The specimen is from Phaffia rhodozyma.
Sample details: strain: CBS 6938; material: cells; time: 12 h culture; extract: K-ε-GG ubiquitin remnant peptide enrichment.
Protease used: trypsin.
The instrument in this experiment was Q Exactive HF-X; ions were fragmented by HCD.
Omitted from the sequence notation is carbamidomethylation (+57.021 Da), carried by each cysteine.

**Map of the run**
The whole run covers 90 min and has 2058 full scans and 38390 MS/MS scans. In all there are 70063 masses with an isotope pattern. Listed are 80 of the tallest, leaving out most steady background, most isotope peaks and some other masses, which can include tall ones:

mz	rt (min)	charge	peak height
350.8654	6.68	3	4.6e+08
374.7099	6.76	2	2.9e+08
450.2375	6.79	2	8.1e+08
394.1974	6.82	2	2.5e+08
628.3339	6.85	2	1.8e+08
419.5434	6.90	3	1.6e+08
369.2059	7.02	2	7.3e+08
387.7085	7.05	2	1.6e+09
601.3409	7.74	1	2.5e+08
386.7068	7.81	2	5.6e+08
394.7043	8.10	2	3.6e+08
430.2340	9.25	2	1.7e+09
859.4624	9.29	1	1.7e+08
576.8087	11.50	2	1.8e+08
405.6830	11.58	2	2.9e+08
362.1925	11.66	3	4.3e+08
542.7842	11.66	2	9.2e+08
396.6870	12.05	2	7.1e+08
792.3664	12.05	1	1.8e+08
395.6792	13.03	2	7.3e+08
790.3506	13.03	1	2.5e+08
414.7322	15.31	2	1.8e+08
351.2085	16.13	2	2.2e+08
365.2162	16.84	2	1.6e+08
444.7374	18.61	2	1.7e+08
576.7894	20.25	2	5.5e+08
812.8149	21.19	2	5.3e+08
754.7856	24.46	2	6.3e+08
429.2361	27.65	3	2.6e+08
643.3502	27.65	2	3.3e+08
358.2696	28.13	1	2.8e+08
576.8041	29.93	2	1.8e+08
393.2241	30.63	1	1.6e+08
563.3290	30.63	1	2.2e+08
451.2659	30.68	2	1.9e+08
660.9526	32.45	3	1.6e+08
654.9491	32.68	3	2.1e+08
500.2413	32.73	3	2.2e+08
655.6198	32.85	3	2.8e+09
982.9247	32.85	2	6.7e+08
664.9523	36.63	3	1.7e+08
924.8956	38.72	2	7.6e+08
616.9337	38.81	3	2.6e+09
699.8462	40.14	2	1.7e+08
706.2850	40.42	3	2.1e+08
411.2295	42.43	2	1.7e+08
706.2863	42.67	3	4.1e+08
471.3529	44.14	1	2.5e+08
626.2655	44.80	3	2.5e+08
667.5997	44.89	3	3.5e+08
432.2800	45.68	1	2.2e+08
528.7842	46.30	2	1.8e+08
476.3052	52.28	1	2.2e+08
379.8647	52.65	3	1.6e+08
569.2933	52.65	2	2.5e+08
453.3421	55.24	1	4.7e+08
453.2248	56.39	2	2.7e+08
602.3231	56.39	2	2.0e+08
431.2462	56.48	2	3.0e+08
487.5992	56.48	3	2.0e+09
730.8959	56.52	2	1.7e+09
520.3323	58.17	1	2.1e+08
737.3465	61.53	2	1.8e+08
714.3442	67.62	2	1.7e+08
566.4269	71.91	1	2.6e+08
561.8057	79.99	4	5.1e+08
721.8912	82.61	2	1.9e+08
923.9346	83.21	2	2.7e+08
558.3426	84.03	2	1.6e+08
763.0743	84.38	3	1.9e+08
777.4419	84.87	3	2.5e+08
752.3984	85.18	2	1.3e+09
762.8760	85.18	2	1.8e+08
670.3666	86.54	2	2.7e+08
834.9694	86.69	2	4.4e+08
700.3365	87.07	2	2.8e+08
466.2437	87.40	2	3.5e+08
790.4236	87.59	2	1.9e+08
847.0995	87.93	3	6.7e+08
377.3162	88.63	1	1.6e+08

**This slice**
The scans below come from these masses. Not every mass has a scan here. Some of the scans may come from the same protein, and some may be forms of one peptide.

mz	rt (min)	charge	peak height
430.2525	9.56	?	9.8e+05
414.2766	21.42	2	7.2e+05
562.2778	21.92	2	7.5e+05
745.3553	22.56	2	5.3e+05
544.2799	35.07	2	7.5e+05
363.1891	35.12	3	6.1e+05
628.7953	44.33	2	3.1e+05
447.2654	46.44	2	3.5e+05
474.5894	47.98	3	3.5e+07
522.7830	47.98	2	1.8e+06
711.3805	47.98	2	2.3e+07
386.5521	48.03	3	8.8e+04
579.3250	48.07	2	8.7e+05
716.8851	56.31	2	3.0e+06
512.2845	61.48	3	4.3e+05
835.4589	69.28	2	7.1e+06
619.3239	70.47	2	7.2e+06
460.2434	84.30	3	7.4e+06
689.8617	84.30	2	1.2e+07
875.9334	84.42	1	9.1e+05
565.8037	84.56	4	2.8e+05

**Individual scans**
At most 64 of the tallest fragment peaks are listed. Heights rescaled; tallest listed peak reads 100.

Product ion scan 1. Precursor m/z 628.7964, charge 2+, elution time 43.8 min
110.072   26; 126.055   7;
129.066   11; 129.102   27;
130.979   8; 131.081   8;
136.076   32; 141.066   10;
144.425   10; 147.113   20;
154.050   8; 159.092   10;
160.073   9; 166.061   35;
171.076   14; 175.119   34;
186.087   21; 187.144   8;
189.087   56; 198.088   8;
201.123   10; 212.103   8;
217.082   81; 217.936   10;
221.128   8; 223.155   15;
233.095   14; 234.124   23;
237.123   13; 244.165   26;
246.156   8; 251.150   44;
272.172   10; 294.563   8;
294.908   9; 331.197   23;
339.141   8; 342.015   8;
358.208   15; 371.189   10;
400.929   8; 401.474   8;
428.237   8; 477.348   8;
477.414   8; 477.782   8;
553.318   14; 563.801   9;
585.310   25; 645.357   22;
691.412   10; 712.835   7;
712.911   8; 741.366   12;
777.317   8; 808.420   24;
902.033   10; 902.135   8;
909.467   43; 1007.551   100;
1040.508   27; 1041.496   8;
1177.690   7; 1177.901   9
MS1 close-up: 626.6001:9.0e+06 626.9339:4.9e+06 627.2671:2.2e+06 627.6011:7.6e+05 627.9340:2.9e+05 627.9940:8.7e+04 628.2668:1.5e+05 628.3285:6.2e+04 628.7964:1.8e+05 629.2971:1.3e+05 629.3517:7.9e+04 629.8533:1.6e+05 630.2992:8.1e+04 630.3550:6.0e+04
Ion assignments:
147.113,y1
244.165,y2
331.197,y3
645.357,y6
808.420,y7
909.467,y8
1040.508,y9
217.082,b2
129.102,y1-18
189.087,a2
136.076,immonium Y
Best candidate: SEMTYSNLSPK
Reliability: high, 99%
Also possible: none

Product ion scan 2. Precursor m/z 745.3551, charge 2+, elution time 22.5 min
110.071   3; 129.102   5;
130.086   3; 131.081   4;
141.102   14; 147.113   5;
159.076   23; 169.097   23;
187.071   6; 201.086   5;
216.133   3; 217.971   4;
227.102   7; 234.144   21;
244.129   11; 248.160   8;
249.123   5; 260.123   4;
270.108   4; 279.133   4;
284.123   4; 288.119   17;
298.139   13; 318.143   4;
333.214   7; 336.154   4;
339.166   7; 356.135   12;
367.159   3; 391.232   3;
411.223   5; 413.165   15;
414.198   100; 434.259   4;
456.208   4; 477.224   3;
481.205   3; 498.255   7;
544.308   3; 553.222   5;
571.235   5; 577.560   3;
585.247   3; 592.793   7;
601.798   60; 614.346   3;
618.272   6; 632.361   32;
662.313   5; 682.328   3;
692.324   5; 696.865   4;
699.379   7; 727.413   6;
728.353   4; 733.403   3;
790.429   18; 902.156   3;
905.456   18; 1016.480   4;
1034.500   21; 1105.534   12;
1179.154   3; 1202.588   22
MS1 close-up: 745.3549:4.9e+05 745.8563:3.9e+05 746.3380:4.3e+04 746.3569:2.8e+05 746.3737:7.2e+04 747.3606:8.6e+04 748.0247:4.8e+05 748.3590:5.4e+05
Ion assignments:
147.113,y1
234.144,y2
333.214,y3
434.259,y4
632.361,y6
733.403,y7
790.429,y8
905.456,y9
1034.500,y10
1105.534,y11
1202.588,y12
601.798,y12^2
159.076,b2
288.119,b3
456.208,b5
585.247,b6
129.102,y1-18
130.086,y1-17
216.133,y2-18
614.346,y6-18
1016.480,y10-18
592.793,y12-18^2
270.108,b3-18
367.159,b4-18
131.081,a2
260.123,a3
141.102,int. PA-28
169.097,int. PA
187.071,int. GE
201.086,int. AE
227.102,int. EP
284.123,int. GEP
298.139,int. EPA
413.165,int. PAED
571.235,int. PAEDGT
Best candidate: TGEPAEDGTPTTVSK
Reliability: high, 99%
Also possible: none

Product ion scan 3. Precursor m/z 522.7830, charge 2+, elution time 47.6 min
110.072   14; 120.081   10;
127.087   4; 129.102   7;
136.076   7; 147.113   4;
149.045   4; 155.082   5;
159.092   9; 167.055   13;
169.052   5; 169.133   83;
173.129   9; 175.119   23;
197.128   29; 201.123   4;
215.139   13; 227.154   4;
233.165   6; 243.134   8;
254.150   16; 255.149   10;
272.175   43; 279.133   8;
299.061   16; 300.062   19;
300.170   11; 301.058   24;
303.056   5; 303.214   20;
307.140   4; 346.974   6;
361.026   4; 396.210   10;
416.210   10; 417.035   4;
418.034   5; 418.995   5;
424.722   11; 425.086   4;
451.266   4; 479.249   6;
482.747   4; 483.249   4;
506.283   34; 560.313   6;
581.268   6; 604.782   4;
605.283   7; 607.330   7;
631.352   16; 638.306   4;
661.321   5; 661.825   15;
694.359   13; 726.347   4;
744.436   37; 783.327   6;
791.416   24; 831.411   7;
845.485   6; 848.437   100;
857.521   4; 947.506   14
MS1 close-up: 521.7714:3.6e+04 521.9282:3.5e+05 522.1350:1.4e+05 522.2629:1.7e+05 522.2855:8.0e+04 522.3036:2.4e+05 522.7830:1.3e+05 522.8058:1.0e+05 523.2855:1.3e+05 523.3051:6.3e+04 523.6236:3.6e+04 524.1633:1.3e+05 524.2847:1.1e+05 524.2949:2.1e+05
Ion assignments:
175.119,y1
506.283,y4
607.330,y5
694.359,y6
791.416,y7
396.210,y7^2
848.437,y8
424.722,y8^2
947.506,y9
197.128,b2
254.150,b3
831.411,y8-17
416.210,y8-17^2
169.133,a2
127.087,int. GP-28
155.082,int. GP
110.072,immonium H
Best candidate: PVGPSTPPHR
Reliability: high, 99%
Also possible: none

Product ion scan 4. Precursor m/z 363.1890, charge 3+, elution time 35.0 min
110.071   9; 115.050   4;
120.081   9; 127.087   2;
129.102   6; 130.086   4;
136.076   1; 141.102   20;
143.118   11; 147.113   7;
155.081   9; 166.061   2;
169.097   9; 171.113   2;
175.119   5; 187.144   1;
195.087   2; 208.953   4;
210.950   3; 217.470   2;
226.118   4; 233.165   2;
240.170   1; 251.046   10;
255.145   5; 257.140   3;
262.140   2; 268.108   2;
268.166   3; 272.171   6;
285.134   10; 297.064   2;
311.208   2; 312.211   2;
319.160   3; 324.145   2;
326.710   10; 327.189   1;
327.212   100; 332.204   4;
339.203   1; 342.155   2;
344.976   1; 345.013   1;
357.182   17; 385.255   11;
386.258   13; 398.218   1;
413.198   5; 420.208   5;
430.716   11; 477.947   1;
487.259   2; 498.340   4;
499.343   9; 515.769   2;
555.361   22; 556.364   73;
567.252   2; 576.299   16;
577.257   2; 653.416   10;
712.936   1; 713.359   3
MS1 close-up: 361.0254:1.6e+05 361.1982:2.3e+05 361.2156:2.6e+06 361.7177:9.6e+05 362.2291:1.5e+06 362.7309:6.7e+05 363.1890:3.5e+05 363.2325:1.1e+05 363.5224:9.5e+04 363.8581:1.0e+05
Ion assignments:
147.113,y1
262.140,y2
319.160,y3
420.208,y4
576.299,y6
713.359,y7
357.182,y7^2
430.716,y8^2
487.259,y9^2
515.769,y10^2
115.050,b2
129.102,y1-18
130.086,y1-17
110.071,immonium H
120.081,immonium F
Best candidate: GGLFHGVTGDK
Reliability: high, 99%
Also possible: none

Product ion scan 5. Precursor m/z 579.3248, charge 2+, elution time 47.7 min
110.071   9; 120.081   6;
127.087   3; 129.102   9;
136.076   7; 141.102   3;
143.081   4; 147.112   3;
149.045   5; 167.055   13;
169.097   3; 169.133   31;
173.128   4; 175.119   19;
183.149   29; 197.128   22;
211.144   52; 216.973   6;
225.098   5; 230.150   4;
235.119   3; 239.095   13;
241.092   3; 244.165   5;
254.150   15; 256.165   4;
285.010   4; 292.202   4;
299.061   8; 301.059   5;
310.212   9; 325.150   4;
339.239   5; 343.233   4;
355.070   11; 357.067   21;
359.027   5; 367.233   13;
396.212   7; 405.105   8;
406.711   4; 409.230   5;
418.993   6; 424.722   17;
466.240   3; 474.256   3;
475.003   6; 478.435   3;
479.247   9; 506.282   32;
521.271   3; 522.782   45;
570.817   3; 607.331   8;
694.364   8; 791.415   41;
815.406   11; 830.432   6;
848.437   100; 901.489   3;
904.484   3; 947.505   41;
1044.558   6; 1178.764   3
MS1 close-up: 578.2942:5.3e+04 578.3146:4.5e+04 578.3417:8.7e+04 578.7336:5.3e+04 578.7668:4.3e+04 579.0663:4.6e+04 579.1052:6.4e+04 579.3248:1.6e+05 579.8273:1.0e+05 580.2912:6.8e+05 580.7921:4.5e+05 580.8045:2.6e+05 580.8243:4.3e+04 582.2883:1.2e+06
Compared with scan 3, the neutral mass is about 113.08 Da heavier. The peaks in common include scan 3's y4, y5, y6, y7, y7^2, y8, y8^2 and y9. Moved by the same mass: that scan's b2 to 310.212 (b3 here), b3 to 367.233 (b4 here).
Ion assignments:
175.119,y1
409.230,y3
506.282,y4
607.331,y5
694.364,y6
791.415,y7
396.212,y7^2
848.437,y8
424.722,y8^2
947.505,y9
474.256,y9^2
1044.558,y10
522.782,y10^2
211.144,b2
310.212,b3
367.233,b4
830.432,y8-18
292.202,b3-18
183.149,a2
339.239,a4
570.817,parent-17^2
169.133,int. PV-28
197.128,int. PV
235.119,int. PH
254.150,int. PVG
110.071,immonium H
Best candidate: LPVGPSTPPHR
Reliability: high, 99%
Also possible: none

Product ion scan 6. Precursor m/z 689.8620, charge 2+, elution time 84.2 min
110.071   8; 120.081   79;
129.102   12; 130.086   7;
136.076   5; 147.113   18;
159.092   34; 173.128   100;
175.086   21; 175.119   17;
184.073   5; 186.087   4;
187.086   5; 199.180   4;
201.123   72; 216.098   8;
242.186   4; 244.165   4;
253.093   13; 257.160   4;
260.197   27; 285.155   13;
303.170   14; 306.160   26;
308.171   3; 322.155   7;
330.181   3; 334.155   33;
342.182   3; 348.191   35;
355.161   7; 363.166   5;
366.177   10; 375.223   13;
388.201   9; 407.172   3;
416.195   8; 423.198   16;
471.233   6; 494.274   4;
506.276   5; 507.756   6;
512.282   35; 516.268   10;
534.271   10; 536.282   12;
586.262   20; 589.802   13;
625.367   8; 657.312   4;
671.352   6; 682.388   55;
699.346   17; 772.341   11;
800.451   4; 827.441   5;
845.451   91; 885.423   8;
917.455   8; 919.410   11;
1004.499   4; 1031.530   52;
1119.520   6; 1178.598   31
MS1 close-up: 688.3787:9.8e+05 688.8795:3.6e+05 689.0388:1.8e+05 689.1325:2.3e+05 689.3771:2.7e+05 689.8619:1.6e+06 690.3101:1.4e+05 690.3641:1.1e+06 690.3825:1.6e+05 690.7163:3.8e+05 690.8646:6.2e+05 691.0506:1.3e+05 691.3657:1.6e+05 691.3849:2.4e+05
Ion assignments:
147.113,y1
260.197,y2
375.223,y3
512.282,y4
625.367,y5
682.388,y6
845.451,y7
1031.530,y8
516.268,y8^2
1178.598,y9
589.802,y9^2
201.123,b2
348.191,b3
534.271,b4
1004.499,b8
1119.520,b9
129.102,y1-18
130.086,y1-17
242.186,y2-18
494.274,y4-18
827.441,y7-18
507.756,y8-17^2
330.181,b3-18
173.128,a2
506.276,a4
253.093,int. HD
306.160,int. FW-28
308.171,int. GIH
334.155,int. FW
366.177,int. IHD
407.172,int. WYG
423.198,int. GIHD
471.233,int. YGIH
110.071,immonium H
120.081,immonium F
136.076,immonium Y
159.092,immonium W
Best candidate: SLFWYGIHDIK
Reliability: high, 99%
Also possible: none

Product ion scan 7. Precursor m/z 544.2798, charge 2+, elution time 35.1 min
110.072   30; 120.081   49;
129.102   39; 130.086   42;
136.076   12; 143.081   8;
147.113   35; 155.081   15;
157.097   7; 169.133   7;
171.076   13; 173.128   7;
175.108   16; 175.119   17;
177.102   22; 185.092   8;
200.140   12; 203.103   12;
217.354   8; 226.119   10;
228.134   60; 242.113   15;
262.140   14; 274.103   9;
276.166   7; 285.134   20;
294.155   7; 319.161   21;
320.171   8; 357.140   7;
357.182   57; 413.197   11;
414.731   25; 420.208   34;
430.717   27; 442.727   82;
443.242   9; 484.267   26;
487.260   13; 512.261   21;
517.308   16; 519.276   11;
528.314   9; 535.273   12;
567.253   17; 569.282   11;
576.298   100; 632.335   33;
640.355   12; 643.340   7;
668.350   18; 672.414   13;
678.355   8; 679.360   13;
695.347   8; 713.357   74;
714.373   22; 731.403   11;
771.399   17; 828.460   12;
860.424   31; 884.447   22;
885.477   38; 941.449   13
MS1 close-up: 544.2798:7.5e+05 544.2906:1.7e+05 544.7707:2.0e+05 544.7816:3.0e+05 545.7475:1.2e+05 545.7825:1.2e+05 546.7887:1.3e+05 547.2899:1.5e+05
The same neutral mass as scan 4, in a different charge state and at about the same time. The peaks in common include scan 4's y2, y3, y4, y6, y7, y7^2, y8^2 and y9^2.
Ion assignments:
147.113,y1
262.140,y2
319.161,y3
420.208,y4
519.276,y5
576.298,y6
713.357,y7
357.182,y7^2
860.424,y8
430.717,y8^2
487.260,y9^2
228.134,b3
512.261,b5
569.282,b6
668.350,b7
941.449,b10
129.102,y1-18
130.086,y1-17
695.347,y7-18
200.140,a3
484.267,a5
640.355,a7
535.273,parent-18^2
157.097,int. GV
274.103,int. TGD
285.134,int. FH
294.155,int. HGV
110.072,immonium H
120.081,immonium F
Best candidate: GGLFHGVTGDK
Reliability: high, 99%
Also possible: none

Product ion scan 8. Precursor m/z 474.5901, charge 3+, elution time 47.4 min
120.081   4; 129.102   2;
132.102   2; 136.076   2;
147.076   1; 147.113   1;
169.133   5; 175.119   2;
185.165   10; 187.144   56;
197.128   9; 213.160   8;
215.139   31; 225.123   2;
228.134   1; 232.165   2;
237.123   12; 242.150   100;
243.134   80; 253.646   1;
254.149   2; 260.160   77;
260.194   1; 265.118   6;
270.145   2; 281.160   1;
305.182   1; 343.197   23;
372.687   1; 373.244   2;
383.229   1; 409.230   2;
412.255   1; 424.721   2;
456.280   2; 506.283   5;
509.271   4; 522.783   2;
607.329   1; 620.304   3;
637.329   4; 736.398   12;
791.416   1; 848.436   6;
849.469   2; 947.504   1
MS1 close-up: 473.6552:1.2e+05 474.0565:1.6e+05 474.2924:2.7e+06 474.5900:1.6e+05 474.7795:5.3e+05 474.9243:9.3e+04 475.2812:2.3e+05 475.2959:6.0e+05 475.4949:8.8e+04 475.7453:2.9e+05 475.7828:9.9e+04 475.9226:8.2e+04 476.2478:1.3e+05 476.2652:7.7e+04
Against scan 5, this peptide measures about 264.11 Da heavier. Shared peaks include that scan's y3, y4, y5, y7, y8, y8^2, y9 and y10^2.
Ion assignments:
175.119,y1
409.230,y3
506.283,y4
253.646,y4^2
607.329,y5
791.416,y7
848.436,y8
424.721,y8^2
947.504,y9
522.783,y10^2
265.118,b2
237.123,a2
136.076,immonium Y
Best candidate: TYLPVGPSTPPHR
Reliability: fairly high, 90%
Also possible: none
Apparently also in the isolation window: VLVQGFTGK (2+, m/z 474.78): y1 147.113, b2 213.160, y3 305.182, y5 509.271, y6 637.329, y7 736.398

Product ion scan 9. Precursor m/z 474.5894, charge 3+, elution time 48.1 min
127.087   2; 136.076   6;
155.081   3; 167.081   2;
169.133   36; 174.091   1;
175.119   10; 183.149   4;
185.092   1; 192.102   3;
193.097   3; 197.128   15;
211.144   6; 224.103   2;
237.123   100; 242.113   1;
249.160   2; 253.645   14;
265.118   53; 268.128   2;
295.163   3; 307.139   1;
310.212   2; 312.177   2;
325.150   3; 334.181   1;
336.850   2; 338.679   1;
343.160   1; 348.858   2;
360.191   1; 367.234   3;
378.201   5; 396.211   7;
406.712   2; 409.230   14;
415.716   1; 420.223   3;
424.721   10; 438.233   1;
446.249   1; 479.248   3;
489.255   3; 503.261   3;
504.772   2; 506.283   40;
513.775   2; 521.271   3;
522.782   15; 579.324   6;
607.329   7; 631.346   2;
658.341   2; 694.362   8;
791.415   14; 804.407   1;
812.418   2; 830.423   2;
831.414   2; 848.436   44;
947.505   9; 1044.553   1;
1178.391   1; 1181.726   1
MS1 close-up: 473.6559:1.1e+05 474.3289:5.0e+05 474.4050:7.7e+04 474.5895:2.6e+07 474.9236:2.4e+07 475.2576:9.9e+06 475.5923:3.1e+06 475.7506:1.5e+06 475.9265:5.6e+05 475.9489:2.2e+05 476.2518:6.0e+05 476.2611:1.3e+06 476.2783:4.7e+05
The same precursor as scan 8. The peaks in common include that scan's y4, y4^2, y5, y7, y8, y8^2, y9 and y10^2.
Ion assignments:
175.119,y1
312.177,y2
409.230,y3
506.283,y4
253.645,y4^2
607.329,y5
694.362,y6
791.415,y7
396.211,y7^2
848.436,y8
424.721,y8^2
947.505,y9
1044.553,y10
522.782,y10^2
348.858,y10^3
579.324,y11^2
265.118,b2
378.201,b3
631.346,b6
489.255,y4-17
295.163,y5-18^2
338.679,y6-18^2
830.423,y8-18
831.414,y8-17
415.716,y8-18^2
513.775,y10-18^2
360.191,b3-18
237.123,a2
127.087,int. GP-28
155.081,int. GP
167.081,int. PS-18
169.133,int. PV-28
183.149,int. LP-28
185.092,int. PS
197.128,int. PV
211.144,int. LP
224.103,int. GPS-18
242.113,int. GPS
310.212,int. LPV
343.160,int. GPST
367.234,int. LPVG
438.233,int. PVGPS
136.076,immonium Y
Best candidate: TYLPVGPSTPPHR
Reliability: high, 99%
Also possible: none

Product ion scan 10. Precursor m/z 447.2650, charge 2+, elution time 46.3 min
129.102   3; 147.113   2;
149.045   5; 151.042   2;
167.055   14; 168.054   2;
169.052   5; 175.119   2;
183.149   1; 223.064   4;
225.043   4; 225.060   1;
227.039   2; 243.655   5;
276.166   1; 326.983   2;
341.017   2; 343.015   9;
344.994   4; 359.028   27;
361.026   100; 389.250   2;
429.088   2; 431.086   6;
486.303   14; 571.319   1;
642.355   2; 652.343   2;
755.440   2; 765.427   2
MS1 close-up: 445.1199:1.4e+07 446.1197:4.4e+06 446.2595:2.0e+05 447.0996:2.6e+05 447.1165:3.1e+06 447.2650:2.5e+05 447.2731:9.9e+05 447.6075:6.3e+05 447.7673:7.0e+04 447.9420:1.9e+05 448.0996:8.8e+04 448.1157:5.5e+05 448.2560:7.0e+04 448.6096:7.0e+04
Ion assignments:
147.113,y1
652.343,y5
765.427,y6
389.250,b3
129.102,y1-18
Best candidate: KLFWTAK
Reliability: fairly high, 90%
Also possible: none

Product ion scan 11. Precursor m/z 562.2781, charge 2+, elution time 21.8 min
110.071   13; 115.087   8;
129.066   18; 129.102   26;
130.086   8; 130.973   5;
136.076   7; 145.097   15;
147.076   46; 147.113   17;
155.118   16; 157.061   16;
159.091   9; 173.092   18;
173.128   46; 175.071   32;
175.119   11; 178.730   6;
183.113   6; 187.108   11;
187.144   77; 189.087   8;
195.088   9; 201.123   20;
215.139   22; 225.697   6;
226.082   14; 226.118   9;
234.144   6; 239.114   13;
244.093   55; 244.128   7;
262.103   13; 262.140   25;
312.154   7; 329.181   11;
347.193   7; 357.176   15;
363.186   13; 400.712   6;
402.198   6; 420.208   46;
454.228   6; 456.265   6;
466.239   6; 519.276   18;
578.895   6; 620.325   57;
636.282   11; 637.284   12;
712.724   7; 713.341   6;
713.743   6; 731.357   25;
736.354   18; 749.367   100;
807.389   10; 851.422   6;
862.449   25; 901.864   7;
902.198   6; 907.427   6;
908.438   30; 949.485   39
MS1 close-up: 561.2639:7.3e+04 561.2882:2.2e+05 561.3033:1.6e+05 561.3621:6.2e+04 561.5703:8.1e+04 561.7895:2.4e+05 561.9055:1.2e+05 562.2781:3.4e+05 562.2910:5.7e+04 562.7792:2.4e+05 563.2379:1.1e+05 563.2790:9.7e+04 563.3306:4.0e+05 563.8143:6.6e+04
Ion assignments:
147.113,y1
262.140,y2
363.186,y3
420.208,y4
519.276,y5
620.325,y6
749.367,y7
862.449,y8
949.485,y9
175.071,b2
262.103,b3
129.102,y1-18
130.086,y1-17
244.128,y2-18
402.198,y4-18
731.357,y7-18
466.239,y9-18^2
157.061,b2-18
244.093,b3-18
357.176,b4-18
147.076,a2
173.128,int. SI-28
183.113,int. SI-18
201.123,int. SI
Best candidate: SSSIETVGTDK
Reliability: high, 99%
Also possible: none

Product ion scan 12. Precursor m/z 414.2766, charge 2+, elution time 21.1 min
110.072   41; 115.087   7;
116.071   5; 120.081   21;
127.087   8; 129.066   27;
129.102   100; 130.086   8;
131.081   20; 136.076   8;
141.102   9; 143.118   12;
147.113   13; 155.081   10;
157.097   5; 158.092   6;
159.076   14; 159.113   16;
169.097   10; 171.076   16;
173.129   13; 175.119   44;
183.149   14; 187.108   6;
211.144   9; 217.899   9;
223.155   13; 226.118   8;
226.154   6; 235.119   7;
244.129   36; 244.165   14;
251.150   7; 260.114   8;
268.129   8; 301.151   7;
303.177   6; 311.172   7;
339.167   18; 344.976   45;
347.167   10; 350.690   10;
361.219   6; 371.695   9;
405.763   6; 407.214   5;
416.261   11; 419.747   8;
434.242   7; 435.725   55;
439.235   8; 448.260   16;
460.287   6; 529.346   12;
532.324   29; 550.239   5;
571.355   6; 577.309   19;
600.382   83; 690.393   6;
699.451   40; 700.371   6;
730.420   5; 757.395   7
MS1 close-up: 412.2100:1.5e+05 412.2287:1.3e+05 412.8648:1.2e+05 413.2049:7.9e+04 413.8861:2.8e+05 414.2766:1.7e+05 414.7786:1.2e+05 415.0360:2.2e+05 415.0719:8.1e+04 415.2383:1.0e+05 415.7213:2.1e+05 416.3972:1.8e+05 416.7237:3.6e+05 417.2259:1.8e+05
Ion assignments:
175.119,y1
303.177,y3
416.261,y4
529.346,y5
600.382,y6
699.451,y7
158.092,y1-17
211.144,b2-17
405.763,parent-17^2
Best candidate: KVAIIGAR
Reliability: high, 99%
Also possible: none

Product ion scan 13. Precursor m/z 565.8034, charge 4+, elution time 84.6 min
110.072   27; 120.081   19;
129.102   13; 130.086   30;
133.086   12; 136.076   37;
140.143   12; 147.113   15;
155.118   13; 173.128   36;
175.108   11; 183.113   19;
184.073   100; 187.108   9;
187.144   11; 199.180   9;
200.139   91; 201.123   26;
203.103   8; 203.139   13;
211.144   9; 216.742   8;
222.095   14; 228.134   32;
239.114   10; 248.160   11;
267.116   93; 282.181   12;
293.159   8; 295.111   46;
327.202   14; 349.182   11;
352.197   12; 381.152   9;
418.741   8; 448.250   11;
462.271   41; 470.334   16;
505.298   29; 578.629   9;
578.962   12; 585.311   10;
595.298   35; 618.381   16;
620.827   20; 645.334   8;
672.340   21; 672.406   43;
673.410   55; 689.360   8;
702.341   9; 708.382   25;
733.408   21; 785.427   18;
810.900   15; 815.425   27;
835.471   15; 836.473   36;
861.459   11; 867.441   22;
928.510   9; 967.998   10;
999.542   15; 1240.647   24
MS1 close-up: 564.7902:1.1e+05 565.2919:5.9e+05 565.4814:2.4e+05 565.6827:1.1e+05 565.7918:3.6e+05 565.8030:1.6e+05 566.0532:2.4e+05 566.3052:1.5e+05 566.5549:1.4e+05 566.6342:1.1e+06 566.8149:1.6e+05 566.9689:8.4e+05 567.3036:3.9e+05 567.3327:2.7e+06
Ion assignments:
349.182,y3
448.250,y4
585.311,y5
293.159,y5^2
672.340,y6
785.427,y7
1240.647,y11
620.827,y11^2
689.360,y12^2
810.900,y14^2
867.441,y15^2
578.629,y15^3
645.334,y17^3
228.134,b2
327.202,b3
200.139,a2
381.152,int. DQH
110.072,immonium H
578.962,y15^3 iso1
Best candidate: NLVSLIDQHPNMILSHVSSR
Reliability: high, 99%
Also possible: none

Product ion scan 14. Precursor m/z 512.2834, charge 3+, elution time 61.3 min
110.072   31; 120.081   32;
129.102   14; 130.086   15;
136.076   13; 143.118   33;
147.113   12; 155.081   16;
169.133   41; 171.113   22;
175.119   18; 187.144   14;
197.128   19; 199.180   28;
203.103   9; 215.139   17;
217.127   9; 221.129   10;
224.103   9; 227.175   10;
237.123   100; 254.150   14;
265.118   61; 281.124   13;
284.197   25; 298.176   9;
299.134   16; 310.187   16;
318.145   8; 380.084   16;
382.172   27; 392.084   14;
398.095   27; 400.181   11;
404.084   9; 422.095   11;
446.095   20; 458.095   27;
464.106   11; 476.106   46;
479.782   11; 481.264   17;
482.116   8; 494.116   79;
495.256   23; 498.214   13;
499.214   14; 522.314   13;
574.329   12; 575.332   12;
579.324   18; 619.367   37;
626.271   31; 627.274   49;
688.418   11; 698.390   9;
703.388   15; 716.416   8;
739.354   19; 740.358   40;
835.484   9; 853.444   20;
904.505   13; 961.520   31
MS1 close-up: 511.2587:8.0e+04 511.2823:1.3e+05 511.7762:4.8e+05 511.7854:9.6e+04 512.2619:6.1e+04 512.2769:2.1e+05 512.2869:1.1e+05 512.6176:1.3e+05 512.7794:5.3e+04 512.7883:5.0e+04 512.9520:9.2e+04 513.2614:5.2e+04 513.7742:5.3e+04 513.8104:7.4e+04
Relative to scan 8, this peptide measures about 113.08 Da heavier. Shared peaks include scan 8's b2. Shifted by that mass, divided by the ion's charge: that scan's y3 to 522.314 (y4 here), y4 to 619.367 (y5 here), y4^2 to 310.187 (y5^2 here), y7 to 904.505 (y8 here), y8 to 961.520 (y9 here).
Ion assignments:
522.314,y4
619.367,y5
310.187,y5^2
904.505,y8
961.520,y9
481.264,y9^2
579.324,y11^2
265.118,b2
574.329,b5
703.388,y6-17
237.123,a2
254.150,int. PVG
110.072,immonium H
136.076,immonium Y
Best candidate: TYLPVGPSTPPHRL
Reliability: medium, 80%
Also possible: none

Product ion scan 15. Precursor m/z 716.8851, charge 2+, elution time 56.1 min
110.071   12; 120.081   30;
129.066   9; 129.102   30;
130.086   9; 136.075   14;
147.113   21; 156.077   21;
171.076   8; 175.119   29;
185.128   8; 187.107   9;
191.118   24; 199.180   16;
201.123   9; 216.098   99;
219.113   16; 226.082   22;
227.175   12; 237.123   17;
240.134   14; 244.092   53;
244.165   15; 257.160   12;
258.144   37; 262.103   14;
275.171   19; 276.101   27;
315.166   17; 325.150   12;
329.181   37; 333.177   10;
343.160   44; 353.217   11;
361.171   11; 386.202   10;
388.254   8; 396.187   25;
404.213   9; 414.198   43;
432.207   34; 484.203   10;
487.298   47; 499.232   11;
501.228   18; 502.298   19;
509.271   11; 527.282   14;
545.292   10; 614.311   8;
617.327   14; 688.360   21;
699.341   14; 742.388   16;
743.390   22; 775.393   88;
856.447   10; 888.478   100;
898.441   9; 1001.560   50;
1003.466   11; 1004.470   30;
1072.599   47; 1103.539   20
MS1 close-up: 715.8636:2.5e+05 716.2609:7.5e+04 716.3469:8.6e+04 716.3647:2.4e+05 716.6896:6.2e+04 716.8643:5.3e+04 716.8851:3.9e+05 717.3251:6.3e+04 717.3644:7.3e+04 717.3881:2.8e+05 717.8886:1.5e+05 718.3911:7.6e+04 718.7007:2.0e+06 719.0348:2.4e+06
Ion assignments:
147.113,y1
275.171,y2
388.254,y3
502.298,y4
617.327,y5
688.360,y6
775.393,y7
888.478,y8
1001.560,y9
1072.599,y10
262.103,b3
361.171,b4
432.207,b5
545.292,b6
129.102,y1-18
130.086,y1-17
257.160,y2-18
258.144,y2-17
244.092,b3-18
343.160,b4-18
414.198,b5-18
527.282,b6-18
333.177,a4
404.213,a5
185.128,int. AI
187.107,int. SV
199.180,int. II-28
201.123,int. IS
227.175,int. II
Best candidate: SSSVAIISADNIQK
Reliability: high, 99%
Also possible: none

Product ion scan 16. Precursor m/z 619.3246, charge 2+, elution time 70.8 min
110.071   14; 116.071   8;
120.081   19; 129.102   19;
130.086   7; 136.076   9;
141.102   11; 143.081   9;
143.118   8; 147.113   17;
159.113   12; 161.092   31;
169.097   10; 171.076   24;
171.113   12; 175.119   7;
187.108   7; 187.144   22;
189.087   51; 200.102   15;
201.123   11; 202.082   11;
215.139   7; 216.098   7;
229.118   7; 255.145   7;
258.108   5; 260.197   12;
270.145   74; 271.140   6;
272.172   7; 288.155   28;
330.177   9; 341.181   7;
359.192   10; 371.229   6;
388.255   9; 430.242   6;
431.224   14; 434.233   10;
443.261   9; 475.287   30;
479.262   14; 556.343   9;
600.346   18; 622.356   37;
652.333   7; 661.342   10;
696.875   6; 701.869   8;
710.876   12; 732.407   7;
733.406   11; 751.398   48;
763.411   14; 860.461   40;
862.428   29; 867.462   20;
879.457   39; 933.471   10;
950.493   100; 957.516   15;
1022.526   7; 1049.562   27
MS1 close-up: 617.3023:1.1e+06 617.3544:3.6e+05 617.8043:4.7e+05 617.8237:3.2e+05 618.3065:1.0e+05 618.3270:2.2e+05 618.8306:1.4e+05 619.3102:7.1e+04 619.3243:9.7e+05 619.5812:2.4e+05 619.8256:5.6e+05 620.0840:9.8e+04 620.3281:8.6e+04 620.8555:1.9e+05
Ion assignments:
147.113,y1
260.197,y2
388.255,y3
475.287,y4
622.356,y5
751.398,y6
879.457,y7
950.493,y8
1049.562,y9
189.087,b2
288.155,b3
359.192,b4
129.102,y1-18
130.086,y1-17
371.229,y3-17
862.428,y7-17
431.224,y7-18^2
933.471,y8-17
171.076,b2-18
270.145,b3-18
341.181,b4-18
161.092,a2
143.118,int. VA-28
159.113,int. SV-28
169.097,int. SV-18
171.113,int. VA
187.108,int. SV
200.102,int. AQ
216.098,int. SQ
258.108,int. QE
120.081,immonium F
Best candidate: TSVAQEFSQLK
Reliability: high, 99%
Also possible: none

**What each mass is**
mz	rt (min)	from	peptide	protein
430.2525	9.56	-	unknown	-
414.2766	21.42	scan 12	KVAIIGAR	Acetylglutamate kinase arg6 (A0A0F7SRB3)
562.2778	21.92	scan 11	SSSIETVGTDK	Acetylglutamate kinase arg6 (A0A0F7SRB3)
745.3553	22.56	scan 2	TGEPAEDGTPTTVSK	Acetylglutamate kinase arg6 (A0A0F7SRB3)
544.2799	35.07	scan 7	GGLFHGVTGDK	Acetylglutamate kinase arg6 (A0A0F7SRB3)
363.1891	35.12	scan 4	GGLFHGVTGDK	Acetylglutamate kinase arg6 (A0A0F7SRB3)
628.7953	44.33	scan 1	SEMTYSNLSPK	Acetylglutamate kinase arg6 (A0A0F7SRB3)
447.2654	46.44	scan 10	KLFWTAK	Acetylglutamate kinase arg6 (A0A0F7SRB3)
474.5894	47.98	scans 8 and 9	TYLPVGPSTPPHR	Acetylglutamate kinase arg6 (A0A0F7SRB3)
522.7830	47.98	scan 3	PVGPSTPPHR	Acetylglutamate kinase arg6 (A0A0F7SRB3)
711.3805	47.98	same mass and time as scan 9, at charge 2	TYLPVGPSTPPHR	Acetylglutamate kinase arg6 (A0A0F7SRB3)
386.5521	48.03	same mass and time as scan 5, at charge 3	LPVGPSTPPHR	Acetylglutamate kinase arg6 (A0A0F7SRB3)
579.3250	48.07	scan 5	LPVGPSTPPHR	Acetylglutamate kinase arg6 (A0A0F7SRB3)
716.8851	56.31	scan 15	SSSVAIISADNIQK	Acetylglutamate kinase arg6 (A0A0F7SRB3)
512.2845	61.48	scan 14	TYLPVGPSTPPHRL (uncertain)	Acetylglutamate kinase arg6 (A0A0F7SRB3), if the peptide is right
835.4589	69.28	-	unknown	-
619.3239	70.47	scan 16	TSVAQEFSQLK	Acetylglutamate kinase arg6 (A0A0F7SRB3)
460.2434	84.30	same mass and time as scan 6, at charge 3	SLFWYGIHDIK	Acetylglutamate kinase arg6 (A0A0F7SRB3)
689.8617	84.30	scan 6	SLFWYGIHDIK	Acetylglutamate kinase arg6 (A0A0F7SRB3)
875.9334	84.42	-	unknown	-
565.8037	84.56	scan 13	NLVSLIDQHPNMILSHVSSR	Acetylglutamate kinase arg6 (A0A0F7SRB3)

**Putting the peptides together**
- Scans 1, 2, 3, 4, 5, 6, 7, 8, 9, 10, 11, 12, 13, 15 and 16: 13 peptides of Acetylglutamate kinase arg6 (A0A0F7SRB3, Phaffia rhodozyma). These scans cover residues 299-309, 349-362, 383-393, 410-420, 476-482, 505-515, 533-545, 574-581, 587-606, 619-629 and 745-759 of its 911 residues. Scan 14 may belong here too.